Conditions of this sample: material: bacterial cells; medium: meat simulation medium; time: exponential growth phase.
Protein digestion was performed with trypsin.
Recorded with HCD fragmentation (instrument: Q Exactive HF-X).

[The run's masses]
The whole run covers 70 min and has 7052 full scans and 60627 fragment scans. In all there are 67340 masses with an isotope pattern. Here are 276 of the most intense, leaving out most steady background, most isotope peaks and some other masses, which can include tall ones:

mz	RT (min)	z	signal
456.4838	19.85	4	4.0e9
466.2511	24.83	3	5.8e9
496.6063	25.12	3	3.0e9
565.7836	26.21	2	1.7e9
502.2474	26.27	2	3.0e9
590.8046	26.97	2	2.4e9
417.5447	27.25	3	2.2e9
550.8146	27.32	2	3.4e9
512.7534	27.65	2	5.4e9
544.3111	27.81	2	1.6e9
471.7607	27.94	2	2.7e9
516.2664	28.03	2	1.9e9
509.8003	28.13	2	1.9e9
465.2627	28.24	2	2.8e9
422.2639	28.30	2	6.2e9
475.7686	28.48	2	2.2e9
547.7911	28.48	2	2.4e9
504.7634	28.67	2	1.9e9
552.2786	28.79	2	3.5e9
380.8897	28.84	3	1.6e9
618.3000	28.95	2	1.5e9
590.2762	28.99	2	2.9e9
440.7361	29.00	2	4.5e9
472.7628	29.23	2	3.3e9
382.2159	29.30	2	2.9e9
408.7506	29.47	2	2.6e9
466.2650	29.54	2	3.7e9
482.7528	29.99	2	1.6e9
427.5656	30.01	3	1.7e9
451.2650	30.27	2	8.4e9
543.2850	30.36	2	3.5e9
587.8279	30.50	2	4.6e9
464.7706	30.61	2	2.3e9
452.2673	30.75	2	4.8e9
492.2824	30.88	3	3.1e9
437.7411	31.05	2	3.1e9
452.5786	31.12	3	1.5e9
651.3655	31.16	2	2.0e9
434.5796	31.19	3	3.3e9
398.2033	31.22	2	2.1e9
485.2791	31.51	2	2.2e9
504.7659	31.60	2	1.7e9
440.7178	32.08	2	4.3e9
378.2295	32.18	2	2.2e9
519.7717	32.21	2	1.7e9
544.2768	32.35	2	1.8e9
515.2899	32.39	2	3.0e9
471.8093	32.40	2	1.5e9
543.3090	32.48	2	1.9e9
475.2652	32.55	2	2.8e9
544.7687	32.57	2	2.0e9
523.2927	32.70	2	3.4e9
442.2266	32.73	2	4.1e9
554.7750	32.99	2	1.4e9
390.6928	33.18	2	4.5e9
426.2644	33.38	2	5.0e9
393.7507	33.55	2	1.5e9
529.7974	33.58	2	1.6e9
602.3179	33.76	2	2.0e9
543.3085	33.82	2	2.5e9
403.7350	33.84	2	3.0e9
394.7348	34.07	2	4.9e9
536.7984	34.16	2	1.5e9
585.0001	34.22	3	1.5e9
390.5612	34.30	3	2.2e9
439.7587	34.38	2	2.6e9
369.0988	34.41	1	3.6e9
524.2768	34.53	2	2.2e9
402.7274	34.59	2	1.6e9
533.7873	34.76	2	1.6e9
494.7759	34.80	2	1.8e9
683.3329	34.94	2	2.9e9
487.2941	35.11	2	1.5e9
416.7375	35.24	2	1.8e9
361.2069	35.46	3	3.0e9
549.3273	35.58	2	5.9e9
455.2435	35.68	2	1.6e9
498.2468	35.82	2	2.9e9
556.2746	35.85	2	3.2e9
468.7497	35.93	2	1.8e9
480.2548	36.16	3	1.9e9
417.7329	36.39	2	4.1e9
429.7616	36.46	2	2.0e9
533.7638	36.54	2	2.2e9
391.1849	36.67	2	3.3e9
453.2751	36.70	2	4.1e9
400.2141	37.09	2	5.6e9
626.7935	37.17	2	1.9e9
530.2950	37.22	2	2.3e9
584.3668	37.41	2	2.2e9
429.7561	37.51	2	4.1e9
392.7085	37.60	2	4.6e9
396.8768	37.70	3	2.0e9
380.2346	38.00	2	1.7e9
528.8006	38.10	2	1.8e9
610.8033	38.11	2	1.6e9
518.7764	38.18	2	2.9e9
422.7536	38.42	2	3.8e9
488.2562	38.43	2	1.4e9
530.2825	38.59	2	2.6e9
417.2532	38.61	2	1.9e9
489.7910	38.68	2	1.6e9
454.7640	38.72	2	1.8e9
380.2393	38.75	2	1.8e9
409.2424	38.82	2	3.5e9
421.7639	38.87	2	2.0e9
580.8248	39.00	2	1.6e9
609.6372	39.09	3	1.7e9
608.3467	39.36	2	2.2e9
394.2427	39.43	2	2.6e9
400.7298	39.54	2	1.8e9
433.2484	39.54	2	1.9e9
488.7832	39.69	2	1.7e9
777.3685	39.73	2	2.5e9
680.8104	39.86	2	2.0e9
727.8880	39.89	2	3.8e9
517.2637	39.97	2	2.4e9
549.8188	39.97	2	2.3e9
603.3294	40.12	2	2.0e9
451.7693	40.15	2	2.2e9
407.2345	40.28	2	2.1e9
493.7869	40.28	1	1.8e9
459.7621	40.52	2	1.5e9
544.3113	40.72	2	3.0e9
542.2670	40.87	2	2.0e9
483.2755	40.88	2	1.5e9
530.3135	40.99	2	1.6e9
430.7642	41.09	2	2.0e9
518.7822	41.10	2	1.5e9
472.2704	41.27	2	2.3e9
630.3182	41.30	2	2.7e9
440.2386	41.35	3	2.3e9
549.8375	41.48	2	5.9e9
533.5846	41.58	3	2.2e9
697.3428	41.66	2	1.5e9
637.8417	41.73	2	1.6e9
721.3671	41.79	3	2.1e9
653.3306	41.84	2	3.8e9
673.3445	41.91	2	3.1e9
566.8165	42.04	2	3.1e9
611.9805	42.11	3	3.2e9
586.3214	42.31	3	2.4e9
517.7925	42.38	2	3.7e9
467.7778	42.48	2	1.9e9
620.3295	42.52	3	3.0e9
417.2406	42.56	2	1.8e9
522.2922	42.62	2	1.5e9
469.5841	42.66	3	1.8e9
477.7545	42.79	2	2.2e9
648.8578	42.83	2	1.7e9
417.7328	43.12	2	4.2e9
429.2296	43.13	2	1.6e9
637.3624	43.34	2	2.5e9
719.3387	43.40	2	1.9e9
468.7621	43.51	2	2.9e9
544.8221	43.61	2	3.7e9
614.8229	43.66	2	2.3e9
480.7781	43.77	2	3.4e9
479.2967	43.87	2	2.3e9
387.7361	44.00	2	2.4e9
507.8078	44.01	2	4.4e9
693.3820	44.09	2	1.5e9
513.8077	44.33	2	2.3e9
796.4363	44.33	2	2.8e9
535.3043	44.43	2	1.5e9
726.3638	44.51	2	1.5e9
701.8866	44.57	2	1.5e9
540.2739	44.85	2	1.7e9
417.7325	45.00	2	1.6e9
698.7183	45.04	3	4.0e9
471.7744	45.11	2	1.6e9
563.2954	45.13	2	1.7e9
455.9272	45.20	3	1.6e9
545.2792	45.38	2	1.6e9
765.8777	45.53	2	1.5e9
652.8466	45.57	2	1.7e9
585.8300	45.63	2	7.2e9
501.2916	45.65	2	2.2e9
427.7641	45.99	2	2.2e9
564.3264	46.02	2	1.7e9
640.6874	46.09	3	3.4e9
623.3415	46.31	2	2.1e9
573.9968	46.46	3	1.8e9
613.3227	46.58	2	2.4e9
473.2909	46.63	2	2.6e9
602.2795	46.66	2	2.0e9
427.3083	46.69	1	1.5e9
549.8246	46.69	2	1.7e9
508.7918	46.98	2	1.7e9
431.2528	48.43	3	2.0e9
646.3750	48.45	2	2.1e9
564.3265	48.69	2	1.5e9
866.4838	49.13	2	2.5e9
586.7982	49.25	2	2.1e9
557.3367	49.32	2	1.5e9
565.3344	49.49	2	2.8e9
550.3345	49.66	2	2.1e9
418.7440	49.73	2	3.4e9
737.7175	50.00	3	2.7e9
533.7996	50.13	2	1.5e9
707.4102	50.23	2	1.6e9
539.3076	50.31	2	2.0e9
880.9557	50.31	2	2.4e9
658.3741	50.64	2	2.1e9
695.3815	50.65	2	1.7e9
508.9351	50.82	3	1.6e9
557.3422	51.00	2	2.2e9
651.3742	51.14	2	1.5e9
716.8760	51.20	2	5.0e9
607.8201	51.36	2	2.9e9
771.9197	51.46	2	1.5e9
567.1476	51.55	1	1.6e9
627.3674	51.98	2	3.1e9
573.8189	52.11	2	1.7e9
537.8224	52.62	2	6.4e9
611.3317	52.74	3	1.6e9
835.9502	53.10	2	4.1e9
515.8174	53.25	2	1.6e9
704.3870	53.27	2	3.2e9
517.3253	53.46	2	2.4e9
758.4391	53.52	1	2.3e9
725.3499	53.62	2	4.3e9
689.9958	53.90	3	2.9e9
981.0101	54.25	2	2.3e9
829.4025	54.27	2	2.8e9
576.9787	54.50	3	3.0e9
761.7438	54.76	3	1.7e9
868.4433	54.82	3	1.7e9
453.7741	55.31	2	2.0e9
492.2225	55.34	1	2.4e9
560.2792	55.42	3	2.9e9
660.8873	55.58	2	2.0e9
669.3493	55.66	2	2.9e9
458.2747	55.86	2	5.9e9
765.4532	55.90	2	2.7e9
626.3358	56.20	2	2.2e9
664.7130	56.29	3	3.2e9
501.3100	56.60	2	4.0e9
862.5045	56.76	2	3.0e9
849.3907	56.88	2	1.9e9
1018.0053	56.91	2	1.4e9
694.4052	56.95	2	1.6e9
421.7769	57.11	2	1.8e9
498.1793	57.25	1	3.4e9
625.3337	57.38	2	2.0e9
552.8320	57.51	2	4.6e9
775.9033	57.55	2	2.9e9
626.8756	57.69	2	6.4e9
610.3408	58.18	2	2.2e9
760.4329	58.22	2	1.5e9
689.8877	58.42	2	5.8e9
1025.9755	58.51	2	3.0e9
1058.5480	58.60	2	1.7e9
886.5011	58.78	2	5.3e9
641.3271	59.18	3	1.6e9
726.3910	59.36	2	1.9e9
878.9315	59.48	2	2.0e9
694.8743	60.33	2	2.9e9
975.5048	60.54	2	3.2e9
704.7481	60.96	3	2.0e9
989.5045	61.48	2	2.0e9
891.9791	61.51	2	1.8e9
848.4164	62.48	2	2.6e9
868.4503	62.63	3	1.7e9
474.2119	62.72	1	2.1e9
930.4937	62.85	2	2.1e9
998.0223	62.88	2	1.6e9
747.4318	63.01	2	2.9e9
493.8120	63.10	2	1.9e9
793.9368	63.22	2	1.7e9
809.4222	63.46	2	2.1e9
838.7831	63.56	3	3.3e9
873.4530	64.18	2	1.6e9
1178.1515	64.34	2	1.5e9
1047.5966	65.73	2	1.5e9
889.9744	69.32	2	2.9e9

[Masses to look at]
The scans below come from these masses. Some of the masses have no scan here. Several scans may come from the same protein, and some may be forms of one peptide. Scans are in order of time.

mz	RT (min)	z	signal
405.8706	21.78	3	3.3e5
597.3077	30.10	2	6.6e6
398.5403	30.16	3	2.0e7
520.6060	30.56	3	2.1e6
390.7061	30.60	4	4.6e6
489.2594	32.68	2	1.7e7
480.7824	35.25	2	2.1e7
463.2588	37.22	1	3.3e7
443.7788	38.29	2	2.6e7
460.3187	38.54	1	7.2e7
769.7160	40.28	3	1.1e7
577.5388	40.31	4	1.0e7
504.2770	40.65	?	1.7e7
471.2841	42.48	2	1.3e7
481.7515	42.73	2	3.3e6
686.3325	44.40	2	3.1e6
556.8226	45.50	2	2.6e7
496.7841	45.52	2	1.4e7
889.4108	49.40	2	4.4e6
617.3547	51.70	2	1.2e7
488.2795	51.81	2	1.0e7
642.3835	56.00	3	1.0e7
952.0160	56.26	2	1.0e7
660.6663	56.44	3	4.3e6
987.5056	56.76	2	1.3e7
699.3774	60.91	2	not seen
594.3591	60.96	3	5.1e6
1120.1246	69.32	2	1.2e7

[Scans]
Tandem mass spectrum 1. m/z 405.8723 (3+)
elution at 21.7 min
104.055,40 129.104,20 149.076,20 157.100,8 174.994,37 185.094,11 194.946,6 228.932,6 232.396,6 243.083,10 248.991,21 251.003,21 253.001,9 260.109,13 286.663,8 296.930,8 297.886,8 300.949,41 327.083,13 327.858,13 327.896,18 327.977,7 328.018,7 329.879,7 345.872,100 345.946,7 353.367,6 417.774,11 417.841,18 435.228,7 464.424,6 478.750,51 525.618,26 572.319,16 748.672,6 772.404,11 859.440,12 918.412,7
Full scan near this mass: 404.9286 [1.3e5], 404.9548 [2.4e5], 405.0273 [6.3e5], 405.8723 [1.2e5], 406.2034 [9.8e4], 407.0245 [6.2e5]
Peptide matches:
- MQPSAEGPDRK - 90%
Protein: PadR family transcriptional regulator (KII88_08520, A0AB35G0Q9)
Interpreted peaks: y5 (572.319), y5++ (286.663), y7 (772.404), y8 (859.440), y9++ (478.750), b2 (260.109), y1-H2O (129.104), b2-NH3 (243.083), imm(M) (104.055)

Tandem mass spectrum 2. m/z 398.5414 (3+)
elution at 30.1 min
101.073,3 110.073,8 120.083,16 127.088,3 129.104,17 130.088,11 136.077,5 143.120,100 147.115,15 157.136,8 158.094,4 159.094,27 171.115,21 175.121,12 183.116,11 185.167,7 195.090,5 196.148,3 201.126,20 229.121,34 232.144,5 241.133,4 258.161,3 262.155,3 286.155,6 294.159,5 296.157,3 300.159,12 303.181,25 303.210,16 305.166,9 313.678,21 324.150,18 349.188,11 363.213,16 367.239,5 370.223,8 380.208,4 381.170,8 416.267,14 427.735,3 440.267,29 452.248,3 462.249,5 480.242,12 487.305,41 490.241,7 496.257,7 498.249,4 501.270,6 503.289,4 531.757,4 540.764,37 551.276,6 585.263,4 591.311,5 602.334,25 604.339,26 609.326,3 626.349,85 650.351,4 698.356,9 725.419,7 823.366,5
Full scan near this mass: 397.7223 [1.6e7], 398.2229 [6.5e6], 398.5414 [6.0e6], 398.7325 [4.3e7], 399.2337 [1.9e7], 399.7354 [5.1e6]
Peptide matches:
- LTRPDDFSSR - 90%
Protein: FAD/NAD(P)-binding protein (KIJ07_00755, A0ABS7V1Y4)
Interpreted peaks: y1 (175.121), y2 (262.155), y3 (349.188), y4 (496.257), y7 (823.366), y8++ (490.241), y9++ (540.764), b6 (698.356), y1-NH3 (158.094), y9-H2O++ (531.757), imm(F) (120.083)

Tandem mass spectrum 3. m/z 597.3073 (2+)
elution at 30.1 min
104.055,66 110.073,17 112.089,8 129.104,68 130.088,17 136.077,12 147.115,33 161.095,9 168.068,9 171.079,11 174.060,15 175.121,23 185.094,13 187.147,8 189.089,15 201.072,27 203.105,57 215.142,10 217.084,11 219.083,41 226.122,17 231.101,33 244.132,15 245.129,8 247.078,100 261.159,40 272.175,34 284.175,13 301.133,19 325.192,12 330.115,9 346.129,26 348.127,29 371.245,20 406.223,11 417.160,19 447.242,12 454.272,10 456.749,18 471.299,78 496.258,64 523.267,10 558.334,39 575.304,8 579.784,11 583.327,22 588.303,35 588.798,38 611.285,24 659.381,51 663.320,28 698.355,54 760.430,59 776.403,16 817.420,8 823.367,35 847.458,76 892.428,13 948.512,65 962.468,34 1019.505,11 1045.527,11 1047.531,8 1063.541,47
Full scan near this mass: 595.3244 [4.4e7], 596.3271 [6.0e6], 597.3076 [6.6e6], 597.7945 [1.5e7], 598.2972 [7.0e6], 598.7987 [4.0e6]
Same neutral mass as scan 2, at another charge and at about the same time. Recurring here: that scan's b6, y1, y4 and y7.
Peptide matches:
- LTRPDDFSSR - 99%
Protein: FAD/NAD(P)-binding protein (KIJ07_00755, A0ABS7V1Y4)
Interpreted peaks: y1 (175.121), y4 (496.258), y5 (611.285), y7 (823.367), b2 (215.142), b3 (371.245), b5 (583.327), b6 (698.355), y2-NH3 (245.129), a2 (187.147), prec-H2O++ (588.303), prec-NH3++ (588.798), imm(R-NH3) (112.089)
Likely interfering peptide: MDTSTTSPINK/2 at m/z 597.79, with y1 (147.115), b2 (247.078), y2 (261.159), b3 (348.127), y4 (471.299), y5 (558.334), y6 (659.381), y7 (760.430), y8 (847.458), y9 (948.512), y10 (1063.541)

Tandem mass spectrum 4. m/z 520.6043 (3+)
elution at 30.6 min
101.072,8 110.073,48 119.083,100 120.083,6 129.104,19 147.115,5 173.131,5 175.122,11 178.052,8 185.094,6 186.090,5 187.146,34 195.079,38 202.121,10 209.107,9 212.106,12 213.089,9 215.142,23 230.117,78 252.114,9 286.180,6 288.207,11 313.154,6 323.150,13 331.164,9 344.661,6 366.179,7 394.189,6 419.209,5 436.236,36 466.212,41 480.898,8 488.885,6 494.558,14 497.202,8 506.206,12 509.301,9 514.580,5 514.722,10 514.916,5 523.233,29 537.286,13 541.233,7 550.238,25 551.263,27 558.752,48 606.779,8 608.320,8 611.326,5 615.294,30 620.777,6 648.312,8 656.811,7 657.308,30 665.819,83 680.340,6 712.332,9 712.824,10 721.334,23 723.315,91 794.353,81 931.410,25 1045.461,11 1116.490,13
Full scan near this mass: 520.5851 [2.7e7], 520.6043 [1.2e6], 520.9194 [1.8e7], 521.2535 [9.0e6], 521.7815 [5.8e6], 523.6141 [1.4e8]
Peptide matches:
- VTTADGKFEAHDIR - 90%
Protein: FAD/NAD(P)-binding protein (KIJ07_00755, A0ABS7V1Y4)
Interpreted peaks: y1 (175.122), y2 (288.207), y3++ (202.121), y5 (611.326), y12++ (680.340), a2 (173.131), prec-NH3+++ (514.916), imm(H) (110.073), imm(F) (120.083)
Likely interfering peptide: TQTLANHAGDDNFR/3 at m/z 520.59, with b2 (230.117), b3 (331.164), y3 (436.236), y4 (551.263), y6 (723.315), y7 (794.353), y8 (931.410), y9 (1045.461), y10 (1116.490)

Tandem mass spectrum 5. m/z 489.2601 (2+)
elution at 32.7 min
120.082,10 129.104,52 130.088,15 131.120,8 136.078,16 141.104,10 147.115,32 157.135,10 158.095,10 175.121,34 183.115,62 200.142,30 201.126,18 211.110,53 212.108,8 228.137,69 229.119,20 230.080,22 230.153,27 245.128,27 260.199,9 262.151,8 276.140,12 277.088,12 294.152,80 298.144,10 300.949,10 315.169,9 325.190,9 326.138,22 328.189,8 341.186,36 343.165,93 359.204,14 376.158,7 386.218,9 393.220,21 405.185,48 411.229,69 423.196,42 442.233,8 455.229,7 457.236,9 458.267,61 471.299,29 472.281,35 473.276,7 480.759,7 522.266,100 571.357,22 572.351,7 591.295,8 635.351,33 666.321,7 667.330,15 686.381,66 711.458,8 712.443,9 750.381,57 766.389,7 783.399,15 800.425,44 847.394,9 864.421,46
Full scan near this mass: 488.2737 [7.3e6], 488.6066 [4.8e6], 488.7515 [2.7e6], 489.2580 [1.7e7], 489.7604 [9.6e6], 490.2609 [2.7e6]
Peptide matches:
- LNDIVEM(+15.99)K - 99%
Protein: DUF951 domain-containing protein (KII88_02675, A0AB35FXY0)
Interpreted peaks: y1 (147.115), y2 (294.152), y3 (423.196), y4 (522.266), y5 (635.351), y6 (750.381), y7 (864.421), b2 (228.137), b3 (343.165), y1-H2O (129.104), y1-NH3 (130.088), y2-CH4SO (230.153), y2-H2O (276.140), y3-H2O (405.185), y4-CH4SO (458.267), y6-CH4SO (686.381), y7-CH4SO (800.425), y7-NH3 (847.394), b2-NH3 (211.110), b3-NH3 (326.138), a2 (200.142), a3 (315.169), internal DI-CO (201.126), internal DI (229.119), internal ND (230.080), internal EM(+15.99) (277.088), internal DIV (328.189), internal VEM(+15.99) (376.158), internal NDIV (442.233), internal DIVE (457.236)

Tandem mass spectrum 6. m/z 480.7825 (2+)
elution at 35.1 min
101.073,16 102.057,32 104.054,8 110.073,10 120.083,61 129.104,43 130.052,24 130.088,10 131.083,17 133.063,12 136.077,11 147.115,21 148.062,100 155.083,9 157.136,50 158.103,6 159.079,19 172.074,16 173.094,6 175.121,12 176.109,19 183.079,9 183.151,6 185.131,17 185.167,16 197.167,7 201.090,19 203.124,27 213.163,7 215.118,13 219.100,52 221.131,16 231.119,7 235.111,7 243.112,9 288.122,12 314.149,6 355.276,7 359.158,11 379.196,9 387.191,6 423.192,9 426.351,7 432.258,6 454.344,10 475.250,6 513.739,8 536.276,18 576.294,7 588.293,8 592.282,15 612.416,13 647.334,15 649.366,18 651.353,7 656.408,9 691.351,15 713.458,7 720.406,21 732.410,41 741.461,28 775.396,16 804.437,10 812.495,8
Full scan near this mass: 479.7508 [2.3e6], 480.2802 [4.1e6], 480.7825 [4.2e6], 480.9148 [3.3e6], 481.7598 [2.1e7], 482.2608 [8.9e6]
Peptide matches:
- KILVSAEAE selected as M+1 - 99%
Protein: DUF951 domain-containing protein (KII88_02675, A0AB35FXY0)
Interpreted peaks: y1 (148.062), y2 (219.100), b3 (355.276), b4 (454.344), b6 (612.416), b7 (741.461), b8 (812.495), y1-H2O (130.052), y2-H2O (201.090), a4 (426.351), internal SAE (288.122), internal SAEA (359.158), internal VSAE (387.191), imm(E) (102.057)

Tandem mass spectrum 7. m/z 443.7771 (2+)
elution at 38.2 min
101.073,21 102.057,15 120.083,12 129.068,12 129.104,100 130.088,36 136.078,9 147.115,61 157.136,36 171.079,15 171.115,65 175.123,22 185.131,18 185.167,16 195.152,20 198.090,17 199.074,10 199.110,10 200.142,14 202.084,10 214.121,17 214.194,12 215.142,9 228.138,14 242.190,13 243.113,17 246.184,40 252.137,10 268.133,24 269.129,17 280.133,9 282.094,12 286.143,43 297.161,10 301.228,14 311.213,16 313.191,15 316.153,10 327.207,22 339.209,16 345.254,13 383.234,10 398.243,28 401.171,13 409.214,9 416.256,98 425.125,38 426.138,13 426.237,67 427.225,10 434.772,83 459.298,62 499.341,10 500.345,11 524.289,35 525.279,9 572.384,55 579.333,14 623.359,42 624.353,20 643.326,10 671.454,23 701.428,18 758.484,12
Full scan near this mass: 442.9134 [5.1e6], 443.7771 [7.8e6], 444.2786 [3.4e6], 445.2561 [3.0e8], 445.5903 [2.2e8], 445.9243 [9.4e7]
Peptide matches:
- QSVINVVK - 99%
Protein: a variant or close relative of FAD/NAD(P)-binding protein (KIJ07_00755, A0ABS7V1Y4)
Interpreted peaks: y1 (147.115), y2 (246.184), y3 (345.254), y4 (459.298), y5 (572.384), y6 (671.454), y7 (758.484), y1-H2O (129.104), y1-NH3 (130.088), b2-H2O (198.090), b2-NH3 (199.074), b3-H2O (297.161), b5-H2O (524.289), b6-H2O (623.359), a1 (101.073), prec-H2O++ (434.772), internal NVV (313.191), internal VIN (327.207)

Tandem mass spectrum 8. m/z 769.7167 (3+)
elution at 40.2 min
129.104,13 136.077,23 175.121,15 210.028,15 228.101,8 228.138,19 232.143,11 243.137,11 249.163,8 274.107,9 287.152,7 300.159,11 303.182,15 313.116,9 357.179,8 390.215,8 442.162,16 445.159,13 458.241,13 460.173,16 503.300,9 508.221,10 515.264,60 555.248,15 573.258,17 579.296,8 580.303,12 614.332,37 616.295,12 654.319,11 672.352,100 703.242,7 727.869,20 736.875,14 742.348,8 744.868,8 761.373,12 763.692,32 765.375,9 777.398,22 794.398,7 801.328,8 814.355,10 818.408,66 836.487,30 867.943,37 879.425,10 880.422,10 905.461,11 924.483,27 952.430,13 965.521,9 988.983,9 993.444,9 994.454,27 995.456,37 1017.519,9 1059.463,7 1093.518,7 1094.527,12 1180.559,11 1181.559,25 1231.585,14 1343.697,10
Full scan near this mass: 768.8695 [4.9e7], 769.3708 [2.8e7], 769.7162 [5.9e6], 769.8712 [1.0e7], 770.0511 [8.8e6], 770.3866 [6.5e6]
Peptide matches:
- DGTGELVYEPSGHEPHVIAGSR - 99%
Protein: FAD/NAD(P)-binding protein (KIJ07_00755, A0ABS7V1Y4)
Interpreted peaks: y1 (175.121), y4 (390.215), y5 (503.300), y8 (836.487), y9 (965.521), y11++ (580.303), y13 (1343.697), y13++ (672.352), y14++ (736.875), y15++ (818.408), y16++ (867.943), y17++ (924.483), y19++ (1017.519), b3 (274.107), b5 (460.173), b6 (573.258), y14-H2O++ (727.869), b4-H2O (313.116), b5-H2O (442.162), b6-H2O (555.248), b7-H2O (654.319), internal EL (243.137), internal GEL (300.159), internal PSGHE (508.221), imm(Y) (136.077)
Likely interfering peptide: QWM(+15.99)EEVKEPNDQYVGPEGR/3 at m/z 769.69, with y2 (232.143), y4 (458.241), y5 (515.264), y6 (614.332), y7 (777.398), y8 (905.461), y11 (1231.585)

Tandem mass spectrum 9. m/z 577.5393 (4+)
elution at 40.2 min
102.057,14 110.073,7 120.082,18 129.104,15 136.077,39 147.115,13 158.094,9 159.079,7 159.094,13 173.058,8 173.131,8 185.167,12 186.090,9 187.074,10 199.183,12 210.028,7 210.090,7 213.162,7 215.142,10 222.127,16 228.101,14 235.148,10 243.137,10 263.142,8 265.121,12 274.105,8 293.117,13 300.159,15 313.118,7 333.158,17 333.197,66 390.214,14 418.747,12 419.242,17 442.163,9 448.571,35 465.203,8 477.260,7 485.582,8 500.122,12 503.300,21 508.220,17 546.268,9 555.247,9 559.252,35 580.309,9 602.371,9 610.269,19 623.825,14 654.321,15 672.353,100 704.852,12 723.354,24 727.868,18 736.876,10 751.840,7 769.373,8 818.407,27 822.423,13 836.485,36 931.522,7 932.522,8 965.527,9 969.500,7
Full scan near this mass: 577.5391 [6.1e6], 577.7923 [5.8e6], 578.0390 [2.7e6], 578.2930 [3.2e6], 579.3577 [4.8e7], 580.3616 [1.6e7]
Same neutral mass as scan 8, at another charge and at about the same time. The peaks in common include scan 8's y4, y5, y8, y9, y11++, y13++, y14++ and y15++.
Peptide matches:
- DGTGELVYEPSGHEPHVIAGSR - 99%
Protein: FAD/NAD(P)-binding protein (KIJ07_00755, A0ABS7V1Y4)
Interpreted peaks: y4 (390.214), y5 (503.300), y6 (602.371), y8 (836.485), y8++ (418.747), y9 (965.527), y11++ (580.309), y12++ (623.825), y13++ (672.353), y13+++ (448.571), y14++ (736.876), y15++ (818.407), b2 (173.058), b3 (274.105), y1-NH3 (158.094), y14-H2O++ (727.868), b4-H2O (313.118), b5-H2O (442.163), b6-H2O (555.247), b7-H2O (654.321), internal GT (159.079), internal LV-CO (185.167), internal GE (187.074), internal LV (213.162), internal EL-CO (215.142), internal VY-CO (235.148), internal EL (243.137), internal VY (263.142), internal YE-CO (265.121), internal YE (293.117), internal GEL (300.159), internal PSGHE (508.220), imm(E) (102.057), imm(H) (110.073), imm(Y) (136.077)
Likely interfering peptide: NAFVLGM(+15.99)SSGR/2 at m/z 577.79, with b2 (186.090), b3 (333.158), y6 (610.269), y7 (723.354), y8 (822.423), y9 (969.500)

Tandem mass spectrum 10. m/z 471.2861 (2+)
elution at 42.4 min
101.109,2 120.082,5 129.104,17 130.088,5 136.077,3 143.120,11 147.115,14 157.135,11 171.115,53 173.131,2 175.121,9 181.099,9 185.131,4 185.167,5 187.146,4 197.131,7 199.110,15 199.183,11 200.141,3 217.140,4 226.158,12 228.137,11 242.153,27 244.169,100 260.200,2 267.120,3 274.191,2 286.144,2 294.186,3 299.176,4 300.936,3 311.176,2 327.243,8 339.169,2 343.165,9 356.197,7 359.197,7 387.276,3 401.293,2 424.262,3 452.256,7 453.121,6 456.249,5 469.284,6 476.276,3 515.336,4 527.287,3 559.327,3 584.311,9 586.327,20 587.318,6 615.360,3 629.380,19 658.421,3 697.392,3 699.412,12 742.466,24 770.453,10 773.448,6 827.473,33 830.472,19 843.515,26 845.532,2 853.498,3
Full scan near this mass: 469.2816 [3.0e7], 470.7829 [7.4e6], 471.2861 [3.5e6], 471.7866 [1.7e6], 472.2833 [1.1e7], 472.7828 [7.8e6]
Peptide matches:
- LGAINIDPK selected as M+1 - 99%
Protein: FAD/NAD(P)-binding protein (KIJ07_00755, A0ABS7V1Y4)
Interpreted peaks: y1 (147.115), y2 (244.169), y3 (359.197), y5 (586.327), y6 (699.412), y7 (770.453), y8 (827.473), b2 (171.115), b3 (242.153), b5 (469.284), b7 (697.392), y1-H2O (129.104), y1-NH3 (130.088), y2-H2O (226.158), b5-NH3 (452.256), a2 (143.120), internal AI-CO (157.135), internal AI (185.131), internal IN-CO (200.141), internal IN (228.137), internal AIN (299.176), internal NID (343.165), internal GAIN (356.197), internal INID (456.249), imm(K) (101.109)

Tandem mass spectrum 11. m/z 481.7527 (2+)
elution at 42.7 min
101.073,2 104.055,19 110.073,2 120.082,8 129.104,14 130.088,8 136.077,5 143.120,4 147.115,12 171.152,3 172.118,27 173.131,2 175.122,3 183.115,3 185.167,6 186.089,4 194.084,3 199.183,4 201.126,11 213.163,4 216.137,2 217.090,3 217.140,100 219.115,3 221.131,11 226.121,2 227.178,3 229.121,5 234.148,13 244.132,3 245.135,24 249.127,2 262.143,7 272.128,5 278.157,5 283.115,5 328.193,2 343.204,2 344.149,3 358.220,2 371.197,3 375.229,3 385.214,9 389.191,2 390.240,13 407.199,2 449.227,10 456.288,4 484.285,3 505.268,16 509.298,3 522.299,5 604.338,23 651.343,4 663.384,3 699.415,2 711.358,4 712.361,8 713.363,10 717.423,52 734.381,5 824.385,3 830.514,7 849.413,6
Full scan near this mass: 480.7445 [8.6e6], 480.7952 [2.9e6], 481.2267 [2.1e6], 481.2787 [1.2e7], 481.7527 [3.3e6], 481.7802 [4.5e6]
Peptide matches:
- LN(+0.98)DIVEMK - 90%
Protein: DUF951 domain-containing protein (KII88_02675, A0AB35FXY0)
Interpreted peaks: y1 (147.115), y2 (278.157), y3 (407.199), y6 (734.381), y7 (849.413), b2 (229.121), b3 (344.149), y1-H2O (129.104), y1-NH3 (130.088), y3-H2O (389.191), a2 (201.126), imm(M) (104.055)

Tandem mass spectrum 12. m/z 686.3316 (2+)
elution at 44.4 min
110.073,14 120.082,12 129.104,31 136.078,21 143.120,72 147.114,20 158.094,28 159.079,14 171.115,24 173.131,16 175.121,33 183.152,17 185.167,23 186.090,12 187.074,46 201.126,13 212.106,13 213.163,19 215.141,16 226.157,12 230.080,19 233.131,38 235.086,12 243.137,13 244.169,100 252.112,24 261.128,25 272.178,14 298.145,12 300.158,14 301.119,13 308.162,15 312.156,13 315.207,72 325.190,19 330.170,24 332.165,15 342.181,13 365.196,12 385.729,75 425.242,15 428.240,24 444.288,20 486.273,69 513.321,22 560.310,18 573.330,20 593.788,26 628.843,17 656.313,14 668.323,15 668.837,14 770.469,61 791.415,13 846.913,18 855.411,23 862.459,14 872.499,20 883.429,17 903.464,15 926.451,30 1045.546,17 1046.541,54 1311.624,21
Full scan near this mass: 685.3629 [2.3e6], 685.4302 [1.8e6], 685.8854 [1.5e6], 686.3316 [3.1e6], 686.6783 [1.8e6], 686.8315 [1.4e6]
Peptide matches:
- NAPYAGTFDIM(+15.99)R - 60%
Protein: FAD/NAD(P)-binding protein (KIJ07_00755, A0ABS7V1Y4), if the peptide is right
Interpreted peaks: y1 (175.121), y7 (855.411), y8 (926.451), y10++ (593.788), b2 (186.090), y4-CH4SO (486.273), y7-CH4SO (791.415), a2 (158.094), imm(F) (120.082), imm(Y) (136.078)

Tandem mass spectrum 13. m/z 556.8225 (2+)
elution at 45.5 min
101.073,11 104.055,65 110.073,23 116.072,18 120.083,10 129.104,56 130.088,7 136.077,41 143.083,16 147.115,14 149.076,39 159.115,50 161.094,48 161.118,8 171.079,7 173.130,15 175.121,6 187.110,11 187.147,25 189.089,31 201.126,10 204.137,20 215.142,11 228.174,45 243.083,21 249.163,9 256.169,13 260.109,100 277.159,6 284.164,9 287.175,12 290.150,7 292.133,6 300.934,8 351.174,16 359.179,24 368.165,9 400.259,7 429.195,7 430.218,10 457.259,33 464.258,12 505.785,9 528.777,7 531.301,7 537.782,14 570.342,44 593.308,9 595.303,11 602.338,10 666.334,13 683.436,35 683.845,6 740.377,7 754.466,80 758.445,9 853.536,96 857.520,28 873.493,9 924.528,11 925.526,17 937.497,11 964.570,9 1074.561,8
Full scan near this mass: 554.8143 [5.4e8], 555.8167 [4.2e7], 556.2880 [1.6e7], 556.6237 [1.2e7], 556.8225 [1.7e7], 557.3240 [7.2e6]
Peptide matches:
- MQVAIIGAGPR - 99%
Protein: FAD/NAD(P)-binding protein (KIJ07_00755, A0ABS7V1Y4)
Interpreted peaks: y1 (175.121), y5 (457.259), y6 (570.342), y8 (754.466), y9 (853.536), b2 (260.109), b3 (359.179), b4 (430.218), y6-NH3++ (277.159), y10-NH3 (964.570), b2-NH3 (243.083), imm(Q) (101.073), imm(M) (104.055)
Likely interfering peptide: TSLYQHGTLAMLM(+15.99)GK/3 at m/z 556.29, with y1 (147.115), b2 (189.089), y2 (204.137), y3 (351.174), y4 (464.258), y5 (595.303), y9 (937.497), y10 (1074.561)

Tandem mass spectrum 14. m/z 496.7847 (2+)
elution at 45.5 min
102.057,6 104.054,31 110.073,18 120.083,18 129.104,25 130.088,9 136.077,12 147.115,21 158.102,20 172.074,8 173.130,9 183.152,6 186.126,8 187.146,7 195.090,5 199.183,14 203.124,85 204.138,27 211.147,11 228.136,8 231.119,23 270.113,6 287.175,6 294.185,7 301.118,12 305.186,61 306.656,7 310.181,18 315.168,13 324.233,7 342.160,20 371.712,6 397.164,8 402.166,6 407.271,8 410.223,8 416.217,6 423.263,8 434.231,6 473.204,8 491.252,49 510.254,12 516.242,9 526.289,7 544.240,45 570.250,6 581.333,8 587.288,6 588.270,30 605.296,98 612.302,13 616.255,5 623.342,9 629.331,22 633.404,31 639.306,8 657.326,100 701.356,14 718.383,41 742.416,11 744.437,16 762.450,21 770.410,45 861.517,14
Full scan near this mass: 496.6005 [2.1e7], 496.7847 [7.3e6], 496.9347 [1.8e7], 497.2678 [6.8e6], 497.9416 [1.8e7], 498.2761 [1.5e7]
Peptide matches:
- MVEPLIYK - 99%
Protein: DUF951 domain-containing protein (KII88_02675, A0AB35FXY0)
Interpreted peaks: y1 (147.115), y2 (310.181), y3 (423.263), y5 (633.404), y6 (762.450), y7 (861.517), b2 (231.119), y1-H2O (129.104), y1-NH3 (130.088), y6-H2O (744.437), a2 (203.124), internal PLI (324.233), imm(E) (102.057), imm(M) (104.054), imm(Y) (136.077)
Likely interfering peptide: FGHMALIINGETGK/3 at m/z 496.60, with y2 (204.138), y3 (305.186), b3 (342.160), y4 (434.231), b4 (473.204), y5 (491.252), b5 (544.240), y6 (605.296), b6 (657.326), y7 (718.383), b7 (770.410)

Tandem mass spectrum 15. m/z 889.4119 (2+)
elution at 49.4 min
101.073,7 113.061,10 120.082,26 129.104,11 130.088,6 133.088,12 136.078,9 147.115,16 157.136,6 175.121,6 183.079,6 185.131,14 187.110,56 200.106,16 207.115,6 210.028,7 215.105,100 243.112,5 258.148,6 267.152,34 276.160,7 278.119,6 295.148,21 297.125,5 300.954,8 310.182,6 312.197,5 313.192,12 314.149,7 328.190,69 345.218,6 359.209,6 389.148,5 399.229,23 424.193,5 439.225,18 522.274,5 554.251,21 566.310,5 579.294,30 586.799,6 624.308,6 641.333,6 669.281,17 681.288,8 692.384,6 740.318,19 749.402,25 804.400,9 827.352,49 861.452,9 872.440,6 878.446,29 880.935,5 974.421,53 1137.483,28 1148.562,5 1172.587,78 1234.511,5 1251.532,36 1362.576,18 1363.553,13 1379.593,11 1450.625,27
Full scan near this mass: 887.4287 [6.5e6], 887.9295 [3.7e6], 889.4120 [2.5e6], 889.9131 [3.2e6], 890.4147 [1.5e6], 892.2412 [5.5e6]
Peptide matches:
- DVIAQNYFSADDYEK - 99%
Protein: FAD/NAD(P)-binding protein (KIJ07_00755, A0ABS7V1Y4)
Interpreted peaks: y1 (147.115), y2 (276.160), y3 (439.225), y4 (554.251), y5 (669.281), y6 (740.318), y7 (827.352), y8 (974.421), y9 (1137.483), y10 (1251.532), y11 (1379.593), y12 (1450.625), b2 (215.105), b3 (328.190), b4 (399.229), b6 (641.333), b7 (804.400), y1-H2O (129.104), y1-NH3 (130.088), y2-H2O (258.148), y10-NH3 (1234.511), y11-NH3 (1362.576), y11-H2O++ (681.288), b3-H2O (310.182), b6-NH3 (624.308), a2 (187.110), internal IA-CO (157.136), internal IA (185.131), internal AQ (200.106), internal QN (243.112), internal NY (278.119), internal IAQ (313.192), internal AQN (314.149), imm(Q) (101.073), imm(F) (120.082), imm(Y) (136.078)

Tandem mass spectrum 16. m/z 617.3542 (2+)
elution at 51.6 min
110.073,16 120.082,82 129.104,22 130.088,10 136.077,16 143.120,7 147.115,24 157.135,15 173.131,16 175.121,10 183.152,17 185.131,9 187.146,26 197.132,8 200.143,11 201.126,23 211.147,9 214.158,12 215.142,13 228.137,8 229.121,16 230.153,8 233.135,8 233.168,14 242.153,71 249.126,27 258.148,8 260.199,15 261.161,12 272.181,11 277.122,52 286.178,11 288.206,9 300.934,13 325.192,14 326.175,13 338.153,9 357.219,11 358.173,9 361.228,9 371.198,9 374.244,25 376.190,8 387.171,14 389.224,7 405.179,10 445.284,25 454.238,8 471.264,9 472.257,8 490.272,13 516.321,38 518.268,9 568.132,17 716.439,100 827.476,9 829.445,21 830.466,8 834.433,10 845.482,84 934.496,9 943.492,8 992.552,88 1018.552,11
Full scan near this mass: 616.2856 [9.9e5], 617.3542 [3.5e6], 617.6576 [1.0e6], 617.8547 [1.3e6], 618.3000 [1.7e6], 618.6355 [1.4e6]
Peptide matches:
- AGIFEVTAANIK - 99%
Protein: FAD/NAD(P)-binding protein (KIJ07_00755, A0ABS7V1Y4)
Interpreted peaks: y1 (147.115), y2 (260.199), y3 (374.244), y4 (445.284), y5 (516.321), y7 (716.439), y8 (845.482), y9 (992.552), b3 (242.153), b4 (389.224), b5 (518.268), y1-H2O (129.104), y1-NH3 (130.088), y3-NH3 (357.219), y8-H2O (827.476), a3 (214.158), a4 (361.228), a5 (490.272), internal VT-CO (173.131), internal NI-CO (200.143), internal VT (201.126), internal NI (228.137), internal EV (229.121), internal IF-CO (233.168), internal FE-CO (249.126), internal IF (261.161), internal FE (277.122), internal TAAN (358.173), internal FEV (376.190), imm(F) (120.082)

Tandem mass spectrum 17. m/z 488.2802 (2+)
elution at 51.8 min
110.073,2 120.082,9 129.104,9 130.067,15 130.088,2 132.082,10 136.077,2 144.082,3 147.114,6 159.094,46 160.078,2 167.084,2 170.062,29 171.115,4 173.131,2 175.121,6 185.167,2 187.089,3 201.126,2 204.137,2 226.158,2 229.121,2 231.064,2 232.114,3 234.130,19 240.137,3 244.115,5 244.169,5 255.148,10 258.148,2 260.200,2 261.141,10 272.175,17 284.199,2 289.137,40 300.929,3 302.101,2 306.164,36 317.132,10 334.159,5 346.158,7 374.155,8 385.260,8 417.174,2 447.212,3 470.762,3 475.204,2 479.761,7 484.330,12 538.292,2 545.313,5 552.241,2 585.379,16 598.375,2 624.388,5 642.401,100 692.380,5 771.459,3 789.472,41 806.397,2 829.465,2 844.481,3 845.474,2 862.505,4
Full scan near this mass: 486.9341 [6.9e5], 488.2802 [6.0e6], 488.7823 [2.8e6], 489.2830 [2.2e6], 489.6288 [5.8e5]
Peptide matches:
- WFGTVIPR - 99%
Protein: FAD/NAD(P)-binding protein (KIJ07_00755, A0ABS7V1Y4)
Interpreted peaks: y1 (175.121), y2 (272.175), y3 (385.260), y4 (484.330), y5 (585.379), y6 (642.401), y7 (789.472), b2 (334.159), y2-NH3 (255.148), y6-H2O (624.388), y7-H2O (771.459), a2 (306.164), prec-NH3++ (479.761), internal TV-CO (173.131), internal TV (201.126), internal GTV-H2O (240.137), internal GTV (258.148), imm(F) (120.082), imm(W) (159.094)

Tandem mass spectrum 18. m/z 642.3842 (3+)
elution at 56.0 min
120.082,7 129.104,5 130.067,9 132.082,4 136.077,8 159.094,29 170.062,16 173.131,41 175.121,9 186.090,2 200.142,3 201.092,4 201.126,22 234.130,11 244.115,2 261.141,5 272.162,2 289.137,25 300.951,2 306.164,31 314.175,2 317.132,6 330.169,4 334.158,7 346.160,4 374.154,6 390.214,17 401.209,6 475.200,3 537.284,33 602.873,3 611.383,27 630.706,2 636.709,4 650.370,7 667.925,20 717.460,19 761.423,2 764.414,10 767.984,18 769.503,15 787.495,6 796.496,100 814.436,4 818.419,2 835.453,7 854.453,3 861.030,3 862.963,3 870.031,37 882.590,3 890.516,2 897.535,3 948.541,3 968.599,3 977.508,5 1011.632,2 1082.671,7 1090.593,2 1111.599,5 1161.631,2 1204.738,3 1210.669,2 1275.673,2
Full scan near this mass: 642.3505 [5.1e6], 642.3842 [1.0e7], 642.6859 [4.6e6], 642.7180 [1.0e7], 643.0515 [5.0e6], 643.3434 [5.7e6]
Peptide matches:
- WFGTVIPRPGVNTVILR - 99%
Protein: FAD/NAD(P)-binding protein (KIJ07_00755, A0ABS7V1Y4)
Interpreted peaks: y1 (175.121), y9 (968.599), y11++ (611.383), y12++ (667.925), y13++ (717.460), y14++ (767.984), y15++ (796.496), y16++ (870.031), b2 (334.158), y11-NH3 (1204.738), y11-NH3++ (602.873), y15-H2O++ (787.495), y16-H2O++ (861.030), a2 (306.164), prec-NH3+++ (636.709), imm(F) (120.082), imm(W) (159.094)
Likely interfering peptide: TVAELPTAILVR/2 at m/z 641.90, with b2 (201.126), b3 (272.162), b4 (401.209), y7 (769.503), y8 (882.590), y9 (1011.632), y10 (1082.671)

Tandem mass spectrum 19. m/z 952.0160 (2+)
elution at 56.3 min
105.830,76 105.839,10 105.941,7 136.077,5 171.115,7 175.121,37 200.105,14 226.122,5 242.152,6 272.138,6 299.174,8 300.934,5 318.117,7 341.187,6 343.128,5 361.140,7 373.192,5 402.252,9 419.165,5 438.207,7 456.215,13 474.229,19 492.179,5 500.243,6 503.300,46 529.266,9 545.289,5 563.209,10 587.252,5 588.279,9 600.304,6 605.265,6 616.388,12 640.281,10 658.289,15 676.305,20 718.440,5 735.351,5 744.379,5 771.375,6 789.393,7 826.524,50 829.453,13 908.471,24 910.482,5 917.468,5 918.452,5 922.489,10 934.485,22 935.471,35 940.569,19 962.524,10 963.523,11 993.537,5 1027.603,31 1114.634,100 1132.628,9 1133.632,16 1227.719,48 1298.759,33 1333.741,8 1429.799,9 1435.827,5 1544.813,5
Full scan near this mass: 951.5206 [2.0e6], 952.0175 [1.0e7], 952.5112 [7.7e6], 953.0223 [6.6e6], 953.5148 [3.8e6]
Peptide matches:
- LGSTDMAISSNPLITNLR - 99%
Protein: FAD/NAD(P)-binding protein (KIJ07_00755, A0ABS7V1Y4)
Interpreted peaks: y1 (175.121), y3 (402.252), y4 (503.300), y5 (616.388), y7 (826.524), y8 (940.569), y9 (1027.603), y10 (1114.634), y11 (1227.719), y12 (1298.759), y13 (1429.799), b2 (171.115), b5 (474.229), b6 (605.265), b7 (676.305), b8 (789.393), b4-H2O (341.187), b5-H2O (456.215), b6-H2O (587.252), b7-H2O (658.289), b8-H2O (771.375), internal DMA (318.117), internal GSTD (361.140), internal TDMA (419.165)

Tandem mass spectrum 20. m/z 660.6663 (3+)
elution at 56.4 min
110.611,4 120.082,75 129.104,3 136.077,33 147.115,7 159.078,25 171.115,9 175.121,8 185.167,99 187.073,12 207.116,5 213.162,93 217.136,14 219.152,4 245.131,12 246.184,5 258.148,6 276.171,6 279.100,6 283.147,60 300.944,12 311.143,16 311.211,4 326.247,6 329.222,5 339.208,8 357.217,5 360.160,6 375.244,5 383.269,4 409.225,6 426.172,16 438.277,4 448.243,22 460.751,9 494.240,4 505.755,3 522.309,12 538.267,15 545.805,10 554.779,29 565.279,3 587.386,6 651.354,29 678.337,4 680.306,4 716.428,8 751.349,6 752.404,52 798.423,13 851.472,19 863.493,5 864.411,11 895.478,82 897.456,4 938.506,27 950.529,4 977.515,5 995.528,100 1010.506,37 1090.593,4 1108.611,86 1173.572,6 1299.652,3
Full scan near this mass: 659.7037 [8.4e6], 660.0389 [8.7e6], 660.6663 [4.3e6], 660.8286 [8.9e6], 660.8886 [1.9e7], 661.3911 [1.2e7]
Peptide matches: no reliable match

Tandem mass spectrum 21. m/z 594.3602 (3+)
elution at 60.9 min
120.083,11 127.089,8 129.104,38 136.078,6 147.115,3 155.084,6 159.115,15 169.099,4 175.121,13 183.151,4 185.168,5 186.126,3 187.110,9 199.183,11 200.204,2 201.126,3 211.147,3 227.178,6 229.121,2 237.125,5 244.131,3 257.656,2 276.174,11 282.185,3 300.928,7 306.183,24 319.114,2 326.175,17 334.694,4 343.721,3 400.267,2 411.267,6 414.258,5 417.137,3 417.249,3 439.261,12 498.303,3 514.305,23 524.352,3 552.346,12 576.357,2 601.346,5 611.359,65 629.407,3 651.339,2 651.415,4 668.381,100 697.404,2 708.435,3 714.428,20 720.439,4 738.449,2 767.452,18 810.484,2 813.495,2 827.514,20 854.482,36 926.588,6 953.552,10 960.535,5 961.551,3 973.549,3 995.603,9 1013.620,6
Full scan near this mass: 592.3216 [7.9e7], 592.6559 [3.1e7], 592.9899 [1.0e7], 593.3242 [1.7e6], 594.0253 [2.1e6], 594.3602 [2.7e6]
Peptide matches:
- FKPLDILVSVGPPLER selected as M+1 - 99%
Protein: FAD/NAD(P)-binding protein (KIJ07_00755, A0ABS7V1Y4)
Interpreted peaks: y1 (175.121), y3 (417.249), y4 (514.305), y4++ (257.656), y5 (611.359), y5++ (306.183), y6 (668.381), y6++ (334.694), y7 (767.452), y8 (854.482), y9 (953.552), b2 (276.174), b5 (601.346), b6 (714.428), b7 (827.514), b7++ (414.258), b8 (926.588), b9 (1013.620), b6-NH3 (697.404), b7-NH3 (810.484), b9-H2O (995.603), b9-H2O++ (498.303), b11-H2O++ (576.357), internal GP-CO (127.089), internal GP (155.084), internal VS-CO (159.115), internal VS-H2O (169.099), internal PL-CO (183.151), internal VS (187.110), internal IL-CO (199.183), internal LD-CO (201.126), internal PL (211.147), internal IL (227.178), internal LD (229.121), internal SVG (244.131), internal PLD (326.175), internal PLDI (439.261), internal PLDIL (552.346), internal PLDILV (651.415), imm(F) (120.083)

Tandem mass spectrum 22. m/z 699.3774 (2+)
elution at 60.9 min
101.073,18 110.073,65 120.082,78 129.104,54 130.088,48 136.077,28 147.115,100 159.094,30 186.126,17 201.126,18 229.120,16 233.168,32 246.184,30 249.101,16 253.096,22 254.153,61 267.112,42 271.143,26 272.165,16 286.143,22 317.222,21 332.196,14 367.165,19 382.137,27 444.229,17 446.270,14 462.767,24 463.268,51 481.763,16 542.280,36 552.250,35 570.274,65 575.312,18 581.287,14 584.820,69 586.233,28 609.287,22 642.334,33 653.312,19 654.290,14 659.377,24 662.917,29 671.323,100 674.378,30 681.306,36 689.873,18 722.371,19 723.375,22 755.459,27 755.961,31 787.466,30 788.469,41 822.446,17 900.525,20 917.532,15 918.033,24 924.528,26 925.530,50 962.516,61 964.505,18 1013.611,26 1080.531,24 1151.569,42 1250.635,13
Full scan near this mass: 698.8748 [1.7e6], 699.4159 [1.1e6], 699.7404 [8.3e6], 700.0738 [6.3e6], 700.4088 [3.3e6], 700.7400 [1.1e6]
Peptide matches:
- GTIYPLLTMMEK selected as M+1 - 35%
Protein: PadR family transcriptional regulator (KII88_08520, A0AB35G0Q9), if the peptide is right
Interpreted peaks: y1 (147.115), y8 (962.516), y8++ (481.763), b3 (272.165), b11 (1250.635), y1-H2O (129.104), y1-NH3 (130.088), b3-H2O (254.153), prec-H2O++ (689.873), imm(Y) (136.077)

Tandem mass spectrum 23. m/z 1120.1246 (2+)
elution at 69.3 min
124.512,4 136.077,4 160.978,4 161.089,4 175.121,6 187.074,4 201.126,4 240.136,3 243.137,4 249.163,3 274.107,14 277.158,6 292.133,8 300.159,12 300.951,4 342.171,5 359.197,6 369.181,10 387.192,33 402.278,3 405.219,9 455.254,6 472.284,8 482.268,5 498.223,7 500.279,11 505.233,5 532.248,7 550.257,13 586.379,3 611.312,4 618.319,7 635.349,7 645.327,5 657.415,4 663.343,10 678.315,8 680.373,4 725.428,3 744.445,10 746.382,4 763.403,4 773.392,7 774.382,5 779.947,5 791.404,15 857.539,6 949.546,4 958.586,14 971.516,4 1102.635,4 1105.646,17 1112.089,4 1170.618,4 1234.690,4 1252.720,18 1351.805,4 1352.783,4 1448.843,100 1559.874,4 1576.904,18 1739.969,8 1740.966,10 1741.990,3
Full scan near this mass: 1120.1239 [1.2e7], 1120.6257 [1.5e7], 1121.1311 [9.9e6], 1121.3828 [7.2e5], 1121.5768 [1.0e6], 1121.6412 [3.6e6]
Peptide matches:
- LSGELYQPVFFTLSALNALR - 99%
Protein: FAD/NAD(P)-binding protein (KIJ07_00755, A0ABS7V1Y4)
Interpreted peaks: y1 (175.121), y5 (586.379), y6 (657.415), y7 (744.445), y8 (857.539), y9 (958.586), y10 (1105.646), y11 (1252.720), y13 (1448.843), y14 (1576.904), y15 (1739.969), b2 (201.126), b4 (387.192), b5 (500.279), b6 (663.343), b7 (791.404), y14-NH3 (1559.874), y14-H2O++ (779.947), b3-H2O (240.136), b4-H2O (369.181), b5-H2O (482.268), b6-H2O (645.327), b7-H2O (773.392), b7-NH3 (774.382), a4 (359.197), a5 (472.284), a6 (635.349), a7 (763.403), internal GE (187.074), internal EL (243.137), internal LY-CO (249.163), internal SGE (274.107), internal LY (277.158), internal YQ (292.133), internal GEL (300.159), internal LYQ (405.219), imm(Y) (136.077), y15 isotope (1740.966)

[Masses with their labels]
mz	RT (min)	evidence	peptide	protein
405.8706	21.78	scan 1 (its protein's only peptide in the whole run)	MQPSAEGPDRK	PadR family transcriptional regulator (A0AB35G0Q9) (rests on one peptide)
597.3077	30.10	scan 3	LTRPDDFSSR	FAD/NAD(P)-binding protein (A0ABS7V1Y4)
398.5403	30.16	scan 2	LTRPDDFSSR	FAD/NAD(P)-binding protein (A0ABS7V1Y4)
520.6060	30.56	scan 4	VTTADGKFEAHDIR	FAD/NAD(P)-binding protein (A0ABS7V1Y4)
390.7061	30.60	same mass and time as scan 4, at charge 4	VTTADGKFEAHDIR	FAD/NAD(P)-binding protein (A0ABS7V1Y4)
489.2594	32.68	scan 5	LNDIVEM(+15.99)K	DUF951 domain-containing protein (A0AB35FXY0)
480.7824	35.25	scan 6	KILVSAEAE selected as M+1	DUF951 domain-containing protein (A0AB35FXY0)
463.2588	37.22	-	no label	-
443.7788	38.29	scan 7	QSVINVVK	a variant or close relative of FAD/NAD(P)-binding protein (A0ABS7V1Y4)
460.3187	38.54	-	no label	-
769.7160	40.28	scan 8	DGTGELVYEPSGHEPHVIAGSR	FAD/NAD(P)-binding protein (A0ABS7V1Y4)
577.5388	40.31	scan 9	DGTGELVYEPSGHEPHVIAGSR	FAD/NAD(P)-binding protein (A0ABS7V1Y4)
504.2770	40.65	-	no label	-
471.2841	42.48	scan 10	LGAINIDPK selected as M+1	FAD/NAD(P)-binding protein (A0ABS7V1Y4)
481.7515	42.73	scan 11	LN(+0.98)DIVEMK	DUF951 domain-containing protein (A0AB35FXY0)
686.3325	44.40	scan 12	NAPYAGTFDIM(+15.99)R (uncertain)	FAD/NAD(P)-binding protein (A0ABS7V1Y4), if the peptide is right
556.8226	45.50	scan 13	MQVAIIGAGPR	FAD/NAD(P)-binding protein (A0ABS7V1Y4)
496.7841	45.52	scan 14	MVEPLIYK	DUF951 domain-containing protein (A0AB35FXY0)
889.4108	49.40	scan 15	DVIAQNYFSADDYEK	FAD/NAD(P)-binding protein (A0ABS7V1Y4)
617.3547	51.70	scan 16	AGIFEVTAANIK	FAD/NAD(P)-binding protein (A0ABS7V1Y4)
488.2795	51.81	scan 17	WFGTVIPR	FAD/NAD(P)-binding protein (A0ABS7V1Y4)
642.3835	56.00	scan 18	WFGTVIPRPGVNTVILR	FAD/NAD(P)-binding protein (A0ABS7V1Y4)
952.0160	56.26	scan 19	LGSTDMAISSNPLITNLR	FAD/NAD(P)-binding protein (A0ABS7V1Y4)
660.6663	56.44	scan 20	no label	-
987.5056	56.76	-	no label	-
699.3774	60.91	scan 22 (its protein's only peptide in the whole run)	GTIYPLLTMMEK selected as M+1 (only a guess)	PadR family transcriptional regulator (A0AB35G0Q9), if the peptide is right (rests on one peptide)
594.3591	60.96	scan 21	FKPLDILVSVGPPLER selected as M+1	FAD/NAD(P)-binding protein (A0ABS7V1Y4)
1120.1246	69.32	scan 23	LSGELYQPVFFTLSALNALR	FAD/NAD(P)-binding protein (A0ABS7V1Y4)

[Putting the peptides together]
- Scans 2, 3, 4, 7, 8, 9, 10, 13, 15, 16, 17, 18, 19, 21 and 23: 13 peptides of FAD/NAD(P)-binding protein (KIJ07_00755, A0ABS7V1Y4) or of its close relatives. Scan 12 may belong here too.
- Scans 5, 6, 11 and 14: 3 peptides of DUF951 domain-containing protein (KII88_02675, A0AB35FXY0). These scans cover residues 1-16 and 59-67 of its 67 residues.